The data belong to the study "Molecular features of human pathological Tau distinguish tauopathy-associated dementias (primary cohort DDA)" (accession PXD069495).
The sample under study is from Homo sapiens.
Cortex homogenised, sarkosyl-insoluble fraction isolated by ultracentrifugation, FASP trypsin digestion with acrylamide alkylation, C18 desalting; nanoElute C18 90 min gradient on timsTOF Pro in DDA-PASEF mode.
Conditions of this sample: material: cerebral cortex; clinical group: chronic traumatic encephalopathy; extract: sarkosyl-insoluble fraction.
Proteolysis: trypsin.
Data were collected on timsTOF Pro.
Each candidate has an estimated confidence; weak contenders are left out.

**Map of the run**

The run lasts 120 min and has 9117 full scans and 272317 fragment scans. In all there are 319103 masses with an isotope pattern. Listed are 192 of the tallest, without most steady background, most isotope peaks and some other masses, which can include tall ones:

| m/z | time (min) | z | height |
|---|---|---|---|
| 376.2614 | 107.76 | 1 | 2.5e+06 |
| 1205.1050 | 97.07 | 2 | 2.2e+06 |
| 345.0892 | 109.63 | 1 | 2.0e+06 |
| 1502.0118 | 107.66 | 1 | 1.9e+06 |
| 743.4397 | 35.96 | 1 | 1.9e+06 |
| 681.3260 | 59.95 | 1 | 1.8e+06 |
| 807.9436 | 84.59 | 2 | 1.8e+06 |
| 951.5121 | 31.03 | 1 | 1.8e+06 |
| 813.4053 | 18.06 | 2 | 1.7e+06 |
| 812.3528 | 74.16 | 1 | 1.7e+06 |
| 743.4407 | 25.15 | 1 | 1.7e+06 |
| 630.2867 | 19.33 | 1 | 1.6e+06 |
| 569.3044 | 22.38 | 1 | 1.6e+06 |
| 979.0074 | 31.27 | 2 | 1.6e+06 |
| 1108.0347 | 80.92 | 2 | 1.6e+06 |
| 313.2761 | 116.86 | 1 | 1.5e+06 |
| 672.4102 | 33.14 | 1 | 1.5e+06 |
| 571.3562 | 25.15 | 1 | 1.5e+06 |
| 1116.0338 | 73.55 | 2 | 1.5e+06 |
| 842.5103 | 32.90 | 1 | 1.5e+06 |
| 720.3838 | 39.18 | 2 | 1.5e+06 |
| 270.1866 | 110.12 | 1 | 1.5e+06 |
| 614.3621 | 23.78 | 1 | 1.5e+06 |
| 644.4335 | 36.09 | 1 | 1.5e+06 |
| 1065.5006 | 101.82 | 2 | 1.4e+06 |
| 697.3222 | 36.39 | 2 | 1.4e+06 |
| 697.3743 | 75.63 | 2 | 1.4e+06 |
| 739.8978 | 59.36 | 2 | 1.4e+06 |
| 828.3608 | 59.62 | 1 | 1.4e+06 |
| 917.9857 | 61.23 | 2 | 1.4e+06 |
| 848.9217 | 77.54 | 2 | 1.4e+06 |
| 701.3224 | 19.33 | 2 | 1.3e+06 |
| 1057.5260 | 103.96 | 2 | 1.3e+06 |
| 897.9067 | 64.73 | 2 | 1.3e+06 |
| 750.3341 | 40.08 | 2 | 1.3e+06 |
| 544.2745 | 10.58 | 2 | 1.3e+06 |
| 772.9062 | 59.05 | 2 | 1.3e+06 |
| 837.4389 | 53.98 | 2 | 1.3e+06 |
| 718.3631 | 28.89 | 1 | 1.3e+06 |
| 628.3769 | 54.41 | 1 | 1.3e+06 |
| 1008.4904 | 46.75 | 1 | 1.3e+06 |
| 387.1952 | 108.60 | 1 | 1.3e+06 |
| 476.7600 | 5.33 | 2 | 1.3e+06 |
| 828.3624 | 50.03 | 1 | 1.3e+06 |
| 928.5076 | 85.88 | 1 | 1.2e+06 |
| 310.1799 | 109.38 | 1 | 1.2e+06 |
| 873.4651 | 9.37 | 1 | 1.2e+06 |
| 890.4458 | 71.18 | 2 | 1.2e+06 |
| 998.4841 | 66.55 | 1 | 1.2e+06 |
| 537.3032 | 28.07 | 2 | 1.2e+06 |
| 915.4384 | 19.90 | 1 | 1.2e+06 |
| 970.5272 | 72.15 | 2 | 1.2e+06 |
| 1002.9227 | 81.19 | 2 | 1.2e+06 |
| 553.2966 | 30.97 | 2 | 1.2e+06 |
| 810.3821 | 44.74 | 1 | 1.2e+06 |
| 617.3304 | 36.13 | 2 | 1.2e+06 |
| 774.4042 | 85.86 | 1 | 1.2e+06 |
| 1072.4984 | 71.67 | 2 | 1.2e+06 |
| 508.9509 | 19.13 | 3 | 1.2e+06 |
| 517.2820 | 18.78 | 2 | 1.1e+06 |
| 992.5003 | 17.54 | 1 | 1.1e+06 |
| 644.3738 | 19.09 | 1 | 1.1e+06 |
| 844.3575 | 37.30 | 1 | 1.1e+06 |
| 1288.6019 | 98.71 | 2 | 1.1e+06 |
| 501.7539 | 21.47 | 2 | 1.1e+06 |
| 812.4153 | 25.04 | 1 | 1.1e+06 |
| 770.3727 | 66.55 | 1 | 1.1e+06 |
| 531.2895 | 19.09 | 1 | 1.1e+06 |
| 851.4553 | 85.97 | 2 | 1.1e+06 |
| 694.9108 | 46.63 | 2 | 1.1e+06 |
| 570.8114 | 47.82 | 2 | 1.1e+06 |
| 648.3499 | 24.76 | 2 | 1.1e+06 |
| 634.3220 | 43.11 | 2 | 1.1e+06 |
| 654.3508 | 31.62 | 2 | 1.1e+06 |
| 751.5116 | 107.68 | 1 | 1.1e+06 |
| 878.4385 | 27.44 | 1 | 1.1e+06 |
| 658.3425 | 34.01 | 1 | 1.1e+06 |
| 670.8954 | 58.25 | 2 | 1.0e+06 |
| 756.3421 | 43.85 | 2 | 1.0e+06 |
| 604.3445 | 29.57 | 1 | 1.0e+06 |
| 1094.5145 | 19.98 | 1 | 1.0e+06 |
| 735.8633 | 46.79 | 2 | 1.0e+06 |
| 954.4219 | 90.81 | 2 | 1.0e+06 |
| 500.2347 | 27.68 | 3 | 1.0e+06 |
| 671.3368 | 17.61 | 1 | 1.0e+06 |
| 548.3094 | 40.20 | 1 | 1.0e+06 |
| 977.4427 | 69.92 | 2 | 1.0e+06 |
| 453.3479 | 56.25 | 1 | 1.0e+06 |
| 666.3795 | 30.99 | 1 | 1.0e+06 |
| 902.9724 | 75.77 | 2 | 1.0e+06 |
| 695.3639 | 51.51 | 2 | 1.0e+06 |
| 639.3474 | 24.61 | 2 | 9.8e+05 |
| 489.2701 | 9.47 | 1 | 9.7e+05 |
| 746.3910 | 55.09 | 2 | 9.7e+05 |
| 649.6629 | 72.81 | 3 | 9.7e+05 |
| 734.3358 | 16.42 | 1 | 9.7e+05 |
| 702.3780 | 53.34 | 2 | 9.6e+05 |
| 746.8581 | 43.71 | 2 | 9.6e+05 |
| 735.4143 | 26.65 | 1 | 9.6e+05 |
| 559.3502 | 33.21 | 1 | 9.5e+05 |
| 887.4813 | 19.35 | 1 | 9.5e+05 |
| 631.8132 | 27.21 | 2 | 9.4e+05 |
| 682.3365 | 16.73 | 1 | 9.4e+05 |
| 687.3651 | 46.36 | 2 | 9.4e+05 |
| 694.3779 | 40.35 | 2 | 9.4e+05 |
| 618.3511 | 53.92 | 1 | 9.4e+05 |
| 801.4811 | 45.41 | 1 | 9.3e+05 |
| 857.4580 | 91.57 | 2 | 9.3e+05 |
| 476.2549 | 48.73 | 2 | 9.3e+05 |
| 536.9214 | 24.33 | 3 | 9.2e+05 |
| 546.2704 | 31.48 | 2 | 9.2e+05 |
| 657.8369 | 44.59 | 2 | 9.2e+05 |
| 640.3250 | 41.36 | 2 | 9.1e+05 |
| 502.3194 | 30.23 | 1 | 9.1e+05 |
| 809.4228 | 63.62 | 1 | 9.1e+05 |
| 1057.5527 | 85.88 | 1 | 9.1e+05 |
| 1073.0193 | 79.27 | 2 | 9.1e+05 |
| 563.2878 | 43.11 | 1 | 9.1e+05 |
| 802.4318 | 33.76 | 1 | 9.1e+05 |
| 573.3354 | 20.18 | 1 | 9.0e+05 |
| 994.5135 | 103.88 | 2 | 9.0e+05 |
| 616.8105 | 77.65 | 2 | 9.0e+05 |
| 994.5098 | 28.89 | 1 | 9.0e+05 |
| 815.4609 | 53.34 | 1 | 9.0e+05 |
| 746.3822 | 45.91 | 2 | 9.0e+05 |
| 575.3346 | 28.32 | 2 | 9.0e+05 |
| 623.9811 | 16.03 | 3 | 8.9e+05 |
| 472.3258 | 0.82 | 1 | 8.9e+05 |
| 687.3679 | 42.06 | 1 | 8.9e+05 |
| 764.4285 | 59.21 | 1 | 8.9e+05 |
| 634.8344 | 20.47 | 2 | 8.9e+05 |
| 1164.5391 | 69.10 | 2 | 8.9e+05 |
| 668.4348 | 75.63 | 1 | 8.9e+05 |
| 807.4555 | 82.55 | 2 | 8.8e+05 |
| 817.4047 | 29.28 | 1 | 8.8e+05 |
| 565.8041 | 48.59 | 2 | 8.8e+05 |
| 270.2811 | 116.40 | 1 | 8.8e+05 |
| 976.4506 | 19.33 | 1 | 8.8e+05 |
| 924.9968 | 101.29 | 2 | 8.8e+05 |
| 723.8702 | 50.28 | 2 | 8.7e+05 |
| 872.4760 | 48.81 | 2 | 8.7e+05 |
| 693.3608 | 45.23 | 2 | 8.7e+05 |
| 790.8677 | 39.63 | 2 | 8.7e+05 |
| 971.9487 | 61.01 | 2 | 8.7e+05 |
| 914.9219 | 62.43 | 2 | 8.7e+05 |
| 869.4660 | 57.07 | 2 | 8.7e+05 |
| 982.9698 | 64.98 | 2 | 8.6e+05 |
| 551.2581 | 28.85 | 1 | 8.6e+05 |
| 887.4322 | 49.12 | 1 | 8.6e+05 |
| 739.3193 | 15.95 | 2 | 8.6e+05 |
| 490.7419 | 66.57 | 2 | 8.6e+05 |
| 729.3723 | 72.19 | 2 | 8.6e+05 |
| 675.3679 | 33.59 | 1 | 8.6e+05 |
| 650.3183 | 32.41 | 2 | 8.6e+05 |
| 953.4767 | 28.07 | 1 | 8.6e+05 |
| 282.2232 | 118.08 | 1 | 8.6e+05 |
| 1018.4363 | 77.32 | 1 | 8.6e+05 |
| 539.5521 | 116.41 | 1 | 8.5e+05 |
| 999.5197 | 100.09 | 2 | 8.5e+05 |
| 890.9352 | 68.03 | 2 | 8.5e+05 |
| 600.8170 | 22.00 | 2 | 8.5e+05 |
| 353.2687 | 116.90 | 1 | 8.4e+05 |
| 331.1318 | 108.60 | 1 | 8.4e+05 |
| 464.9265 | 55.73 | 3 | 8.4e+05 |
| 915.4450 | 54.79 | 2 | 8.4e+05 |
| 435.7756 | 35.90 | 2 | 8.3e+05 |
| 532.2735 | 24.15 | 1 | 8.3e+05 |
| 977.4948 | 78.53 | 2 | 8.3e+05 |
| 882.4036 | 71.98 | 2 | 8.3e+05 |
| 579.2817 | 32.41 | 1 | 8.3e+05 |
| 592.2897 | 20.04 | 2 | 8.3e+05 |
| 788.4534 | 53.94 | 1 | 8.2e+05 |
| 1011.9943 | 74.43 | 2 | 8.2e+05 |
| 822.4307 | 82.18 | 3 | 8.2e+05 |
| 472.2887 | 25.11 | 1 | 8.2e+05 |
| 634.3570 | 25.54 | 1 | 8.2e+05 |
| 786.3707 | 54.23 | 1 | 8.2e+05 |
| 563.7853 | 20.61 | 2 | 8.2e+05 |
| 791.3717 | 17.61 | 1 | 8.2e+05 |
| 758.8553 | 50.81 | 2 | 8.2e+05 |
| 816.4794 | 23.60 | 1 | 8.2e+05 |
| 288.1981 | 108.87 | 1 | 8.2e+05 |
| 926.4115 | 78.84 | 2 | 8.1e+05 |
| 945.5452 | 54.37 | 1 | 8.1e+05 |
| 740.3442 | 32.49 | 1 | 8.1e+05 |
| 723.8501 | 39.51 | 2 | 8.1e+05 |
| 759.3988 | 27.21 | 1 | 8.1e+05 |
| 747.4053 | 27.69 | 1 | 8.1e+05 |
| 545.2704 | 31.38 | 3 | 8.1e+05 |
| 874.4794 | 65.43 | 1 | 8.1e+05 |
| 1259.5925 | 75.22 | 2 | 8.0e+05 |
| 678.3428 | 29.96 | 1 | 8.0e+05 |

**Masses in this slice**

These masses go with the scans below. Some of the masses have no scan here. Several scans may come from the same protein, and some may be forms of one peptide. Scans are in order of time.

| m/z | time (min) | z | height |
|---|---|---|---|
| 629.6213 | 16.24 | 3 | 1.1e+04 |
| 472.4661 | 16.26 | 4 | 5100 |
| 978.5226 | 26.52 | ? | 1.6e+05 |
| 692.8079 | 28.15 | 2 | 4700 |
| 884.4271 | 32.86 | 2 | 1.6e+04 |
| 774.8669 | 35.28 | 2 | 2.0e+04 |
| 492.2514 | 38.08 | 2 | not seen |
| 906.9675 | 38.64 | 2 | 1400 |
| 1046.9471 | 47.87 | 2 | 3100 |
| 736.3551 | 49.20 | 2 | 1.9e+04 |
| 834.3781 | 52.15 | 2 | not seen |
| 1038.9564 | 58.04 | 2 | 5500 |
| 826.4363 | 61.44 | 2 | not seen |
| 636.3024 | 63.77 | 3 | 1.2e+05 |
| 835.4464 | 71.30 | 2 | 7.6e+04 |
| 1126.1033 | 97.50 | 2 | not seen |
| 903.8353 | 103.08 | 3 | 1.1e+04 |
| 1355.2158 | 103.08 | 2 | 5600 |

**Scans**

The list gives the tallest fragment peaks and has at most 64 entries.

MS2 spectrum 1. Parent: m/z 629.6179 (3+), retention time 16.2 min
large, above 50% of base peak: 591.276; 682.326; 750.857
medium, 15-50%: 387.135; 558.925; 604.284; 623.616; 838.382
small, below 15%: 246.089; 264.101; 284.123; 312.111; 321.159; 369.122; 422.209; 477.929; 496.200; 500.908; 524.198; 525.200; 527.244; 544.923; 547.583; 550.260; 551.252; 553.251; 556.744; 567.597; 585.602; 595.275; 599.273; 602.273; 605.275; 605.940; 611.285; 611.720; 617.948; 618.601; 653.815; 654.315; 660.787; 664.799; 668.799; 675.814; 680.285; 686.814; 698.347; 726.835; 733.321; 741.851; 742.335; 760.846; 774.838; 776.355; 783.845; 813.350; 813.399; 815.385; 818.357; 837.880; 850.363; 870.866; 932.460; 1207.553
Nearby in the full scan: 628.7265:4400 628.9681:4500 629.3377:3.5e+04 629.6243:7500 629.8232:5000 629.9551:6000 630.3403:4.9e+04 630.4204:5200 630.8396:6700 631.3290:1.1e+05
Best hit: DPC(+71.04)HGVTC(+71.04)RPQETC(+71.04)K, 99%
Source protein: IgGFc-binding protein (FCGBP, Q9Y6R7)
Assignments: y14+++ = 591.28; y11++ = 682.33; y12++ = 750.86; y13+++ = 558.93; precursor-H2O+++ = 623.62; b3 = 387.14; y13++ isotope = 838.38; y9++ = 604.28; y6 = 776.36; y12+++ = 500.91; y13++ = 837.88; b12++ = 733.32; y10++ isotope = 654.32; y3 = 422.21; y2 = 321.16; a4 = 496.20; b13++ = 783.85; y12-H2O++ = 741.85; y4 = 551.25; y10++ = 653.82; b3-H2O = 369.12; b6 = 680.29; C(+71.04)H internal = 312.11; b14++ = 870.87; b13-H2O++ = 774.84; b4 = 524.20; y12-NH3++ = 742.34; b11++ = 668.80; y9-H2O++ = 595.28; y9 = 1207.55; y7 = 932.46

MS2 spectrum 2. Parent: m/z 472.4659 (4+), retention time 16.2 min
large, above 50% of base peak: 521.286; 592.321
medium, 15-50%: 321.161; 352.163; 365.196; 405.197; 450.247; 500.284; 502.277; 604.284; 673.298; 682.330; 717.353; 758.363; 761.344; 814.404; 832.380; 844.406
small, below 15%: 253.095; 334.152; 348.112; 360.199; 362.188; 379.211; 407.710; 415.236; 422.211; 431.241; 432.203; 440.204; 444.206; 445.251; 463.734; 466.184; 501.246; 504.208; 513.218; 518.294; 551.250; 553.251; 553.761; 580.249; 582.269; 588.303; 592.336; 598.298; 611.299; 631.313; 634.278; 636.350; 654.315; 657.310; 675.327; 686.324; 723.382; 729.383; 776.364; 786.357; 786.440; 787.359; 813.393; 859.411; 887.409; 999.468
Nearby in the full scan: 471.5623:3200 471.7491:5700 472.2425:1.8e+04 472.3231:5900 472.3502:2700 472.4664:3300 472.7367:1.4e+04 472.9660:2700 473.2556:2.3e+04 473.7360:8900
Same neutral mass as scan 1, in a different charge state and at about the same time. Recurring here: scan 1's y2, y3, y4, y6, y9++ and y11++.
Best hit: DPC(+71.04)HGVTC(+71.04)RPQETC(+71.04)K, 90%
Source protein: IgGFc-binding protein (FCGBP, Q9Y6R7)
Assignments: y11++ = 682.33; y9++ = 604.28; y2 = 321.16; y6-H2O = 758.36; y8++ = 553.76; y3 = 422.21; y6 = 776.36; y4 = 551.25

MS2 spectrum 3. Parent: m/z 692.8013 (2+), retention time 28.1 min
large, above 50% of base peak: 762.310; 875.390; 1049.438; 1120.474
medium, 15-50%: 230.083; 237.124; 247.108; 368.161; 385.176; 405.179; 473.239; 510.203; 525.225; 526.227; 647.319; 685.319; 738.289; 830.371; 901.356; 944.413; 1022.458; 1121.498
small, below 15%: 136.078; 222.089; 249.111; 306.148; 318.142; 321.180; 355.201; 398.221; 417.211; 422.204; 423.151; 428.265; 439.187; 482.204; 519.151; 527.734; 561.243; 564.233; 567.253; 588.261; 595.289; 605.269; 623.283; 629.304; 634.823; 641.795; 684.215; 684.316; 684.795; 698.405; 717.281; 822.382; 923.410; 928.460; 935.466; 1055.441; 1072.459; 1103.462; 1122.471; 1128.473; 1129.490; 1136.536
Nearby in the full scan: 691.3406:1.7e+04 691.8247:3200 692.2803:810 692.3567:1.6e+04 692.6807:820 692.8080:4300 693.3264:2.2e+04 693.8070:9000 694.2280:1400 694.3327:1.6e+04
Best hit: YTAC(+71.04)LC(+71.04)DDNPK, 99%
Source protein: Prolactin-inducible protein (PIP, P12273)
Assignments: y6 = 762.31; y9 = 1120.47; y7 = 875.39; y8 = 1049.44; b2-H2O = 247.11; y4 = 473.24; b4 = 510.20; a2 = 237.12; y8++ = 525.23; y5 = 588.26; b3-H2O = 318.14; a4 = 482.20; y9-NH3 = 1103.46; b5-H2O = 605.27; b5 = 623.28; C(+71.04)DDN internal = 519.15; a5 = 595.29; imm(Y) = 136.08

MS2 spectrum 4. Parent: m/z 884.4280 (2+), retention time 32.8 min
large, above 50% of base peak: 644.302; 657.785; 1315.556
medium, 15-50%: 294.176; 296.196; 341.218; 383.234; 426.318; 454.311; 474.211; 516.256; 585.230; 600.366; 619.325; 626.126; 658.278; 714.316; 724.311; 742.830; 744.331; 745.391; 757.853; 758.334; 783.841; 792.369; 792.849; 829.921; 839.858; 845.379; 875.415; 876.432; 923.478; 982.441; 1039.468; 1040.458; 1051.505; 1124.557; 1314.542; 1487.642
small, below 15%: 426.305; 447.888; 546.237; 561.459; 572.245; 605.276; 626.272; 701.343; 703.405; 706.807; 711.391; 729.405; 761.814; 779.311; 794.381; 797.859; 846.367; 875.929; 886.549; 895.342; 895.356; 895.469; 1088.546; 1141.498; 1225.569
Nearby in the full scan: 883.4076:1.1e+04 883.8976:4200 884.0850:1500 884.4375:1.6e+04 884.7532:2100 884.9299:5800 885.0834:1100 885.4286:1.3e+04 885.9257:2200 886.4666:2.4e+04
Best hit: ALVGIC(+71.04)TGHSNPGEDAR, 99%
Source protein: Raftlin (RFTN1, Q14699)
Assignments: y6 = 644.30; y12++ = 657.79; b4 = 341.22; y10 = 1039.47; y13++ = 714.32; y15++ = 792.37; y14++ = 742.83; y9 = 982.44; b11 = 1124.56; b9 = 923.48; y8 = 845.38; precursor-H2O++ = 875.42; b5 = 454.31; y12 = 1314.54; y7 = 758.33; y15-NH3++ = 783.84; b7 = 729.41; b7-H2O = 711.39; precursor-NH3++ = 875.93

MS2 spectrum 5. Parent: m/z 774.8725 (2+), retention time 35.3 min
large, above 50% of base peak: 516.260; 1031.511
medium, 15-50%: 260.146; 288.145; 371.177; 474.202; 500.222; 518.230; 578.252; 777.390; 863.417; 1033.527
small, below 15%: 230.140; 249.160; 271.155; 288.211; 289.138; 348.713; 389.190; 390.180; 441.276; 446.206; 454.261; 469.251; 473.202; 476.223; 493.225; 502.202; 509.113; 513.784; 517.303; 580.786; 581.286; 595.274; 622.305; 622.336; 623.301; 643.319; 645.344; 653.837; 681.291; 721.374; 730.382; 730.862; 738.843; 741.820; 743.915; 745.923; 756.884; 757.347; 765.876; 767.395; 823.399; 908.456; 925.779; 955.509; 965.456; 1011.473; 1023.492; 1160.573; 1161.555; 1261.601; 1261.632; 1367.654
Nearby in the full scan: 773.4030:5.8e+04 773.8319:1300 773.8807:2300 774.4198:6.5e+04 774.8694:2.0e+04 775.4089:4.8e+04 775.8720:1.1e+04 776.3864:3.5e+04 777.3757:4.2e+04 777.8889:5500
Best hit: C(+71.04)LTEPASGSDAASIR, 85%
Source protein: Complex I assembly factor ACAD9, mitochondrial (ACAD9, Q9H845)
Assignments: y11 = 1031.51; y11++ = 516.26; b4-H2O = 500.22; b4 = 518.23; y9 = 863.42; b3-H2O = 371.18; a2 = 260.15; y13 = 1261.60; y12 = 1160.57; precursor-H2O++ = 765.88; b3 = 389.19; y5 = 517.30; y12++ = 580.79; y13-H2O++ = 622.31

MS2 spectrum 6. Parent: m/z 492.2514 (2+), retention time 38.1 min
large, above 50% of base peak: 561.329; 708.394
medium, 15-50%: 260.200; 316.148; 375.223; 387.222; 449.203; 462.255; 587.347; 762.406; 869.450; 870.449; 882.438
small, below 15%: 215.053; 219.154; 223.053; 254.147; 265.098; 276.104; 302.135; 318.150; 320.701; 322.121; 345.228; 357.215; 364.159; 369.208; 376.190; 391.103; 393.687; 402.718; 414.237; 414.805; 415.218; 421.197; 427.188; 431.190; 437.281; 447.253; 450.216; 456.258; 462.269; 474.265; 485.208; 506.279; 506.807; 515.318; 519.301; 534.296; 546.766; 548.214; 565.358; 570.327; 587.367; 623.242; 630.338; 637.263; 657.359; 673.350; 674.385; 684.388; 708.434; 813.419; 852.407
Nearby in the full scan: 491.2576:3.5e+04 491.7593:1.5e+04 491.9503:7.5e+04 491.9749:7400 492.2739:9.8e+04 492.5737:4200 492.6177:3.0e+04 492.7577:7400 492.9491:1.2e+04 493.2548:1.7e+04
Best hit: TC(+71.04)FVSDLK, 99%
Source protein: Actin-related protein 10 (ACTR10, Q9NZ32)
Assignments: y6 = 708.39; y5 = 561.33; y4 = 462.26; FVSD internal = 449.20; y7 = 882.44; y2 = 260.20; y3 = 375.22; SDL internal = 316.15; VSD internal = 302.14; VSDL internal = 415.22; b2 = 276.10; y3-H2O = 357.22

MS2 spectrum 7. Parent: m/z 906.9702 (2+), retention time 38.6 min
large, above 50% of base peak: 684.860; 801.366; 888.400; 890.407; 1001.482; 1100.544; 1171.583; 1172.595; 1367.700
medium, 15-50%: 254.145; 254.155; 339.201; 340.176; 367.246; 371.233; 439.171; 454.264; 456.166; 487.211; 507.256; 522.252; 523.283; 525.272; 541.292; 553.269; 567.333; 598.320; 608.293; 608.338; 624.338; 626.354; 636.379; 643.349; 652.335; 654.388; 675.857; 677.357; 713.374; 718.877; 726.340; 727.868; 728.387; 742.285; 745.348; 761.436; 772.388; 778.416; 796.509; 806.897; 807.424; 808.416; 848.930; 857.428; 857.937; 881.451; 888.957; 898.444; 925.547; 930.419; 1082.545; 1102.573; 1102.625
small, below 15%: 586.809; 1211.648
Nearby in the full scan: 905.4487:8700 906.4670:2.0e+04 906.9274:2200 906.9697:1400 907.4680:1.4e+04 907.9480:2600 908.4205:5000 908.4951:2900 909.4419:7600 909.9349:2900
Best hit: VTASSPVAVLSGHSC(+71.04)AQK, 99%
Source protein: IgGFc-binding protein (FCGBP, Q9Y6R7)
Assignments: y13 = 1367.70; y9 = 1001.48; y8 = 888.40; y10 = 1100.54; y11 isotope = 1172.60; y11 = 1171.58; y7 = 801.37; b6-H2O = 525.27; precursor-NH3++ = 898.44; y14++ = 727.87; y13-NH3++ = 675.86; y17++ isotope = 857.94; b10 = 925.55; b7-H2O = 624.34; y16++ = 806.90; b8 = 713.37; y14-H2O++ = 718.88; y6-H2O = 726.34; b3-H2O = 254.16; y17-NH3++ = 848.93; y10-H2O = 1082.55; y17++ = 857.43; GHSC(+71.04) internal = 456.17

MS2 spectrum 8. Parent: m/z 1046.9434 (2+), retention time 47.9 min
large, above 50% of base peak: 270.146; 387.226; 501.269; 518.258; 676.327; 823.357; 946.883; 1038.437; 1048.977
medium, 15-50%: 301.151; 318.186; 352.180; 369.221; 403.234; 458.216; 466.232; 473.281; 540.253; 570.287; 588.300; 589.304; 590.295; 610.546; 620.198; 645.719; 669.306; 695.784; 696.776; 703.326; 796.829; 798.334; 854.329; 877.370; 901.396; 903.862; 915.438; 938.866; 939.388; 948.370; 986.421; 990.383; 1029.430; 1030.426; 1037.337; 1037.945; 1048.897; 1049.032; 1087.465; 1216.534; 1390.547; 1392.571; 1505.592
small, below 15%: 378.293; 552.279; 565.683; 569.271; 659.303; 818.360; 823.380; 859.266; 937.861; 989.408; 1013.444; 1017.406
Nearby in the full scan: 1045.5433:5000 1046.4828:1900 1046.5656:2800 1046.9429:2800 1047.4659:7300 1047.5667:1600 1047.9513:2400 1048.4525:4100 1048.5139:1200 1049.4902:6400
Best hit: SISVNSDC(+71.04)ETYM(+15.99)SADDLR, 99%
Source protein: Serine/threonine-protein phosphatase 2A 55 kDa regulatory subunit B gamma isoform (PPP2R2C, Q9Y2T4)
Assignments: y4 = 518.26; y6 = 676.33; precursor-NH3++ = 1038.44; b5 = 501.27; y16++ = 946.88; b3-H2O = 270.15; b4 = 387.23; y7 = 823.36; b7 = 703.33; SVN internal = 301.15; y9 = 1087.47; y5 = 589.30; y8 = 986.42; precursor-H2O++ = 1037.95; y10 = 1216.53; y11 = 1390.55; y3 = 403.23; b6 = 588.30; b6-H2O = 570.29; y13++ = 796.83; y11++ = 695.78; y12 = 1505.59; b8 = 877.37; y6-NH3 = 659.30

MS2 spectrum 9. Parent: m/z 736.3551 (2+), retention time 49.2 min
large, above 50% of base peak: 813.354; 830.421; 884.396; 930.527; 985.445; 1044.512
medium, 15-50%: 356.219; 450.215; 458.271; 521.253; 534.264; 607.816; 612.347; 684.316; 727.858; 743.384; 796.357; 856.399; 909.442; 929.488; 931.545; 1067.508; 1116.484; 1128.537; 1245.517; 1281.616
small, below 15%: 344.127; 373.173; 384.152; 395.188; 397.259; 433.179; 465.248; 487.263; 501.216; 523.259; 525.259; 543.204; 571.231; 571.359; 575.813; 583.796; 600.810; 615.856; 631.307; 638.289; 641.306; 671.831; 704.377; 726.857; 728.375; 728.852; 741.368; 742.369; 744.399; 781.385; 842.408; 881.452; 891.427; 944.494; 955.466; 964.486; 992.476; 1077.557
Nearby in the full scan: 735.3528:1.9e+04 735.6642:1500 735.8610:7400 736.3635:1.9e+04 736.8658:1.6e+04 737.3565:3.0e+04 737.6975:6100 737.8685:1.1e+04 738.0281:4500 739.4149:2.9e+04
Best hit: LIEMTAEYAC(+71.04)TR, 99%
Source protein: Complex I assembly factor ACAD9, mitochondrial (ACAD9, Q9H845)
Assignments: y7 = 884.40; y6 = 813.35; y8 = 985.45; b3 = 356.22; y5 = 684.32; y9 = 1116.48; y10 = 1245.52; y4 = 521.25; y3 = 450.22; EMTA internal = 433.18; b4 = 487.26

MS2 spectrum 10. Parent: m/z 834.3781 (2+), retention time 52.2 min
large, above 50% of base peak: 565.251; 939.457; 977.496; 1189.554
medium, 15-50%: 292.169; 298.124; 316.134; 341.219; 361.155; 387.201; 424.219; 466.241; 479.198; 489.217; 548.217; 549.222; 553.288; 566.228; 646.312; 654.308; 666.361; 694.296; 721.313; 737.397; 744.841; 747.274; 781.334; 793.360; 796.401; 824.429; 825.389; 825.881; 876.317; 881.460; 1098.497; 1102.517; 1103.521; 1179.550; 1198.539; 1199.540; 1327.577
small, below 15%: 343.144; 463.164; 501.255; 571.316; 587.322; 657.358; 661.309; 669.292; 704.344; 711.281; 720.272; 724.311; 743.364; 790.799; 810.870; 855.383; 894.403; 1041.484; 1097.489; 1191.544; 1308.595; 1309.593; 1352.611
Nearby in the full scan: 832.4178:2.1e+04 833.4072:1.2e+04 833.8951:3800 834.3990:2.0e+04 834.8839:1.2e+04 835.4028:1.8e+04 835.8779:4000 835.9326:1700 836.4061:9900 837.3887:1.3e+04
Best hit: C(+71.04)SVQN(+0.98)GLLGC(+71.04)YPDR, 70%
Source protein: IgGFc-binding protein (FCGBP, Q9Y6R7), if the peptide is right
Assignments: y6 = 781.33; y10 = 1179.55; b4 = 489.22; y11++ = 654.31; b3 = 361.16; y3 = 387.20; b3-H2O = 343.14; y5 = 724.31

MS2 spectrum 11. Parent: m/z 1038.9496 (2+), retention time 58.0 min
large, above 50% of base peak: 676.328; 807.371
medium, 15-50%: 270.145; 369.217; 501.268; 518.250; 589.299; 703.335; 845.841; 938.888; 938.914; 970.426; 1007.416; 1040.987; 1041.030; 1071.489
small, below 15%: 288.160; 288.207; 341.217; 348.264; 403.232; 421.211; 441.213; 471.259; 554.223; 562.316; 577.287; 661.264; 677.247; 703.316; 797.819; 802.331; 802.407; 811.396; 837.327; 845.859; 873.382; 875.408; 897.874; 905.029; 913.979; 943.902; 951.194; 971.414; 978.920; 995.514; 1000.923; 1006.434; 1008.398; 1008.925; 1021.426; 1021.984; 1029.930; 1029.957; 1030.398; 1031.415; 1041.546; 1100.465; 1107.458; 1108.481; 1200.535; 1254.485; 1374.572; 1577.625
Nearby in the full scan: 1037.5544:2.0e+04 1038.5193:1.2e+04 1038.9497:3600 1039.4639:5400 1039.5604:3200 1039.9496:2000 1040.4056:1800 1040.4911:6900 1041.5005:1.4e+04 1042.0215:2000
Relative to scan 8, the neutral mass is about 15.99 Da lighter. Recurring here: that scan's b5, b7, y3, y4, y5 and y6. Shifted by that mass: that scan's y7 to 807.37, y8 to 970.43, y9 to 1071.49, y10 to 1200.54, y11 to 1374.57.
Best hit: SISVNSDC(+71.04)ETYMSADDLR, 99%
Source protein: Serine/threonine-protein phosphatase 2A 55 kDa regulatory subunit B gamma isoform (PPP2R2C, Q9Y2T4)
Assignments: y6 = 676.33; y7 = 807.37; y8 = 970.43; b3-H2O = 270.15; y4 = 518.25; y16++ = 938.89; y5 = 589.30; b4-H2O = 369.22; b7 = 703.34; y9 = 1071.49; b5 = 501.27; y14++ = 845.84; precursor-H2O++ = 1029.93; y2 = 288.21; b9 = 1006.43; y11 = 1374.57; y3 = 403.23; y10 = 1200.54; b10 = 1107.46; b3 = 288.16; y14-NH3++ = 837.33

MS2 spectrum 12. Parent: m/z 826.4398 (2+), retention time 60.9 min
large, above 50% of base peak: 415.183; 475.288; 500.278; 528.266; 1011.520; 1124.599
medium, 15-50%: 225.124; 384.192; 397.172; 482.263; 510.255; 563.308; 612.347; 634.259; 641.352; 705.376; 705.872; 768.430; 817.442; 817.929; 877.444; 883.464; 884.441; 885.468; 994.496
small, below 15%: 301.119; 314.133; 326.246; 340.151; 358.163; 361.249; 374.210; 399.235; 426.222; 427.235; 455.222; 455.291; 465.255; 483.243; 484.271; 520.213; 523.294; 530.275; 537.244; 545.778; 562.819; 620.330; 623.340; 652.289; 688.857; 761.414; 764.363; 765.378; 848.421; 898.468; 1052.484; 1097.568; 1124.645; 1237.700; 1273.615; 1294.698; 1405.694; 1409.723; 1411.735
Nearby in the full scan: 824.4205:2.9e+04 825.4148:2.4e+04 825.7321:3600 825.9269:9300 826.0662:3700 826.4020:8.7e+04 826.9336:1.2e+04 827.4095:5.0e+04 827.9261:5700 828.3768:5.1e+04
Best hit: ELDGIIQDGVHNITK, 99%
Source protein: ATP-dependent RNA helicase SUPV3L1, mitochondrial (SUPV3L1, Q8IYB8)
Assignments: y10 = 1124.60; b4 = 415.18; y9 = 1011.52; b5 = 528.27; y4 = 475.29; y5 = 612.35; y8 = 883.46; y7 = 768.43; precursor-H2O++ = 817.44; precursor-NH3++ = 817.93; b6 = 641.35; b4-H2O = 397.17; y13++ isotope = 705.87; y13++ = 705.38; y9-NH3 = 994.50; b5-H2O = 510.26; b2-H2O = 225.12; b8 = 884.44; y3 = 361.25; y12 = 1294.70; b3 = 358.16; y13 = 1409.72; b3-H2O = 340.15; b6-H2O = 623.34; b12-H2O = 1273.62; y11 = 1237.70

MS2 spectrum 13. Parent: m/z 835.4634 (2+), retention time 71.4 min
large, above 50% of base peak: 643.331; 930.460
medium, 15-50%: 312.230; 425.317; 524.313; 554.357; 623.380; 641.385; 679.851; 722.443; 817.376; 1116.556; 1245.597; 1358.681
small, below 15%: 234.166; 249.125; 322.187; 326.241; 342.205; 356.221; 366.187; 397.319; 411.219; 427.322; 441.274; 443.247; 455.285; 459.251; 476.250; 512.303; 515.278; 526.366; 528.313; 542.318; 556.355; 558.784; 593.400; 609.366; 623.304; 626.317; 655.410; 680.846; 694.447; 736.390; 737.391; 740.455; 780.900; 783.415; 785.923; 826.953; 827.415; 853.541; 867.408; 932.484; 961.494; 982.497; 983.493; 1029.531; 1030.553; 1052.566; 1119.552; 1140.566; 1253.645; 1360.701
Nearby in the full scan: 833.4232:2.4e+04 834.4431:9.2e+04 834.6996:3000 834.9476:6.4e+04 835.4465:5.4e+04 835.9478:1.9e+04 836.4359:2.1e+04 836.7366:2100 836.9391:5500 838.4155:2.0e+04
Best hit: VVIIESVLC(+71.04)PSHFR, 99%
Source protein: Actin-related protein 10 (ACTR10, Q9NZ32)
Assignments: y5 = 643.33; y7 = 930.46; y6 = 817.38; y10 = 1245.60; b3 = 312.23; y9 = 1116.56; b6-H2O = 623.38; b7-H2O = 722.44; b6 = 641.39; y11 = 1358.68; b5 = 554.36; y11++ = 679.85; b4 = 425.32; y10++ = 623.30; y8 = 1029.53; y12++ = 736.39; VIIE internal = 455.29; b8 = 853.54; VII internal = 326.24; precursor-NH3++ = 826.95; y13++ = 785.92; y2 = 322.19; y9++ = 558.78; IIES internal = 443.25; y3 = 459.25; b7 = 740.46; IIE internal = 356.22; a4 = 397.32

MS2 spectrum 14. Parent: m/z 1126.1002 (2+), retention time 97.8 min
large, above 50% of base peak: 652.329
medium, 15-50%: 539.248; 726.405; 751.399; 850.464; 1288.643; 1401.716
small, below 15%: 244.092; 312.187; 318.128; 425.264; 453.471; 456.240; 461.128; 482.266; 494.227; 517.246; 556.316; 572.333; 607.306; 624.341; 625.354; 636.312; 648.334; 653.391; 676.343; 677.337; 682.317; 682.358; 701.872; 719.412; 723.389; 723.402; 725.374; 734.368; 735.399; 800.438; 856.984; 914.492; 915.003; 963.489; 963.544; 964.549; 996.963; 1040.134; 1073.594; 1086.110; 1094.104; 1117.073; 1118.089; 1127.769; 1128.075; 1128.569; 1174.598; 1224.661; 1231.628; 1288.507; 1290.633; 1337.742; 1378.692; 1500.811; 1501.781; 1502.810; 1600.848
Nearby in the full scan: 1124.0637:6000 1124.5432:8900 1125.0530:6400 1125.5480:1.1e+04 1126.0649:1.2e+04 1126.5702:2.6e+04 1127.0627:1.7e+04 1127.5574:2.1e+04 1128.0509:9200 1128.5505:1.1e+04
Best hit: (-17.03)-QLAENLVVIGGTSM(+15.99)LPGFLHR, 99%
Source protein: Actin-related protein 10 (ACTR10, Q9NZ32)
Assignments: b6 = 652.33; b7 = 751.40; y6 = 726.41; b8 = 850.46; b5 = 539.25; y12 = 1288.64; y13 = 1401.72; precursor-CH4SO++ = 1094.10; y3 = 425.26; y14 = 1500.81; a7 = 723.40; a6 = 624.34; y16++ = 856.98; y11 = 1231.63; y15++ = 800.44; y4 = 572.33; y11-H2O++ = 607.31; b9 = 963.54; EN internal = 244.09; precursor-H2O++ = 1117.07; b7-NH3 = 734.37; y12-NH3++ = 636.31; y10 = 1174.60; y13-CH4SO = 1337.74

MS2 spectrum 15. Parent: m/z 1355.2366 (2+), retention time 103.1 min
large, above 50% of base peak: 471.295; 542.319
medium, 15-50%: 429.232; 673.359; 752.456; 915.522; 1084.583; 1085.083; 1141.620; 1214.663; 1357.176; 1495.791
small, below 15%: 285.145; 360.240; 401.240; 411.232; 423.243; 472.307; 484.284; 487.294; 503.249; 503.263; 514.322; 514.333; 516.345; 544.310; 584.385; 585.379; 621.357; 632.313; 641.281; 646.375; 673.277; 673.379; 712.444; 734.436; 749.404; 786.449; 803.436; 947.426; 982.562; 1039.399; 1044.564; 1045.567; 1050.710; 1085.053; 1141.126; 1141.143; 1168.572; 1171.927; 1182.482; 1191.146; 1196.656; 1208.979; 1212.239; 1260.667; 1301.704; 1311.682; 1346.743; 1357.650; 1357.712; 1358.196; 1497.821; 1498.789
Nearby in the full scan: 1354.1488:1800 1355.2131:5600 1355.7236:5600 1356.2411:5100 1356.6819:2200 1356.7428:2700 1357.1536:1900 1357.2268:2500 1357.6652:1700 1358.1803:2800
Best hit: ESLVLPIYEGIPVLNC(+71.04)WGALPLGGK, 90%
Source protein: Actin-related protein 10 (ACTR10, Q9NZ32)
Assignments: y5 = 471.30; b5 = 542.32; b11 = 1214.66; y20++ isotope = 1085.08; y14 = 1495.79; PIYEGI internal = 673.36; b7 = 752.46; b4 = 429.23; y20++ = 1084.58; b8 = 915.52; y8 = 712.44; PIYE internal = 503.25; b11-H2O = 1196.66; y6 = 584.39; a4 = 401.24; y21++ = 1141.13; a5 = 514.32; precursor-NH3++ = 1346.74; b6-H2O = 621.36; LPIY internal = 487.29; b4-H2O = 411.23; b7-H2O = 734.44; b9 = 1044.56

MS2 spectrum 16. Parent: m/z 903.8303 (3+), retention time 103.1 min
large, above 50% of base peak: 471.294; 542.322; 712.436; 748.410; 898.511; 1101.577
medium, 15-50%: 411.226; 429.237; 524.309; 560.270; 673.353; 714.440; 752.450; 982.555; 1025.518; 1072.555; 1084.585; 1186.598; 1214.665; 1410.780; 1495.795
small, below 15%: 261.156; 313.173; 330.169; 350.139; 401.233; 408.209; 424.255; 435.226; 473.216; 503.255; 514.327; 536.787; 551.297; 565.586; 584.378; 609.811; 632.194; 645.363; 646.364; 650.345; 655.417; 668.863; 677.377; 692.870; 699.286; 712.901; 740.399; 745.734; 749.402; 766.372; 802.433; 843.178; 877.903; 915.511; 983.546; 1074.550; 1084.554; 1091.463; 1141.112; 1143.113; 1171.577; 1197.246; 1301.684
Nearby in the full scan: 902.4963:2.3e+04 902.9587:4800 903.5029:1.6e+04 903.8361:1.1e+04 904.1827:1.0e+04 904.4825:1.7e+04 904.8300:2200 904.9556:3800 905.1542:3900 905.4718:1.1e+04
The same neutral mass as scan 15, in a different charge state and at about the same time. Shared peaks include scan 15's b8, b11, y5, y6, y8, y14, y20++ and y21++.
Best hit: ESLVLPIYEGIPVLNC(+71.04)WGALPLGGK, 99%
Source protein: Actin-related protein 10 (ACTR10, Q9NZ32)
Assignments: y8 = 712.44; y5 = 471.29; y14++ = 748.41; b5 = 542.32; b10 = 1101.58; y9 = 898.51; PIYEGI internal = 673.35; y20++ = 1084.59; b4-H2O = 411.23; y11 = 1186.60; y14 = 1495.80; b11 = 1214.67; b5-H2O = 524.31; b4 = 429.24; y10 = 1072.56; b7 = 752.45; PIYEG internal = 560.27; b13 = 1410.78; y7 = 655.42; y6 = 584.38; b3 = 330.17; a5 = 514.33; y21++ = 1141.11; y12++ = 650.35; PVLN internal = 424.26; y10++ = 536.79; y3 = 261.16; b8 = 915.51

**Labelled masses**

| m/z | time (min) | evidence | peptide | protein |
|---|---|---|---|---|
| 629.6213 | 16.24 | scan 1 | DPC(+71.04)HGVTC(+71.04)RPQETC(+71.04)K | FCGBP |
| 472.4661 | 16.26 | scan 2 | DPC(+71.04)HGVTC(+71.04)RPQETC(+71.04)K | FCGBP |
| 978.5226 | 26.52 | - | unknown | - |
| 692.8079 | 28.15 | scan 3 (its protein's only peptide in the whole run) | YTAC(+71.04)LC(+71.04)DDNPK | PIP (rests on one peptide) |
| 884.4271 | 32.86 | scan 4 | ALVGIC(+71.04)TGHSNPGEDAR | RFTN1 |
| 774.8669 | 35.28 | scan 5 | C(+71.04)LTEPASGSDAASIR | ACAD9 |
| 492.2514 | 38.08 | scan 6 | TC(+71.04)FVSDLK | ACTR10 |
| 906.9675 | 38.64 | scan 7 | VTASSPVAVLSGHSC(+71.04)AQK | FCGBP |
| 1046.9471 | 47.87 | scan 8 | SISVNSDC(+71.04)ETYM(+15.99)SADDLR | PPP2R2C |
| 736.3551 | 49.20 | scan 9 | LIEMTAEYAC(+71.04)TR | ACAD9 |
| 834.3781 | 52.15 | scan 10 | C(+71.04)SVQN(+0.98)GLLGC(+71.04)YPDR (uncertain) | FCGBP, if the peptide is right |
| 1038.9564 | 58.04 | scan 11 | SISVNSDC(+71.04)ETYMSADDLR | PPP2R2C |
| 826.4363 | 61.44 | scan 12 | ELDGIIQDGVHNITK | SUPV3L1 |
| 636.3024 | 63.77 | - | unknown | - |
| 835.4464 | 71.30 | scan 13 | VVIIESVLC(+71.04)PSHFR | ACTR10 |
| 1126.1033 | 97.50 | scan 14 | (-17.03)-QLAENLVVIGGTSM(+15.99)LPGFLHR | ACTR10 |
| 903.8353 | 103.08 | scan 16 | ESLVLPIYEGIPVLNC(+71.04)WGALPLGGK | ACTR10 |
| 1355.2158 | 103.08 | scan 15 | ESLVLPIYEGIPVLNC(+71.04)WGALPLGGK | ACTR10 |

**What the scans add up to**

- Scans 1, 2 and 7: 2 peptides of IgGFc-binding protein (FCGBP, Q9Y6R7). These scans cover residues 214-231 and 1643-1657 of its 5405 residues. Scan 10 may belong here too.
- Scans 5 and 9: 2 peptides of Complex I assembly factor ACAD9, mitochondrial (ACAD9, Q9H845). These scans cover residues 179-193 and 318-329 of its 621 residues.
- Scans 6, 13, 14, 15 and 16: 4 peptides of Actin-related protein 10 (ACTR10, Q9NZ32). These scans cover residues 89-102, 145-169, 214-221 and 298-318 of its 417 residues.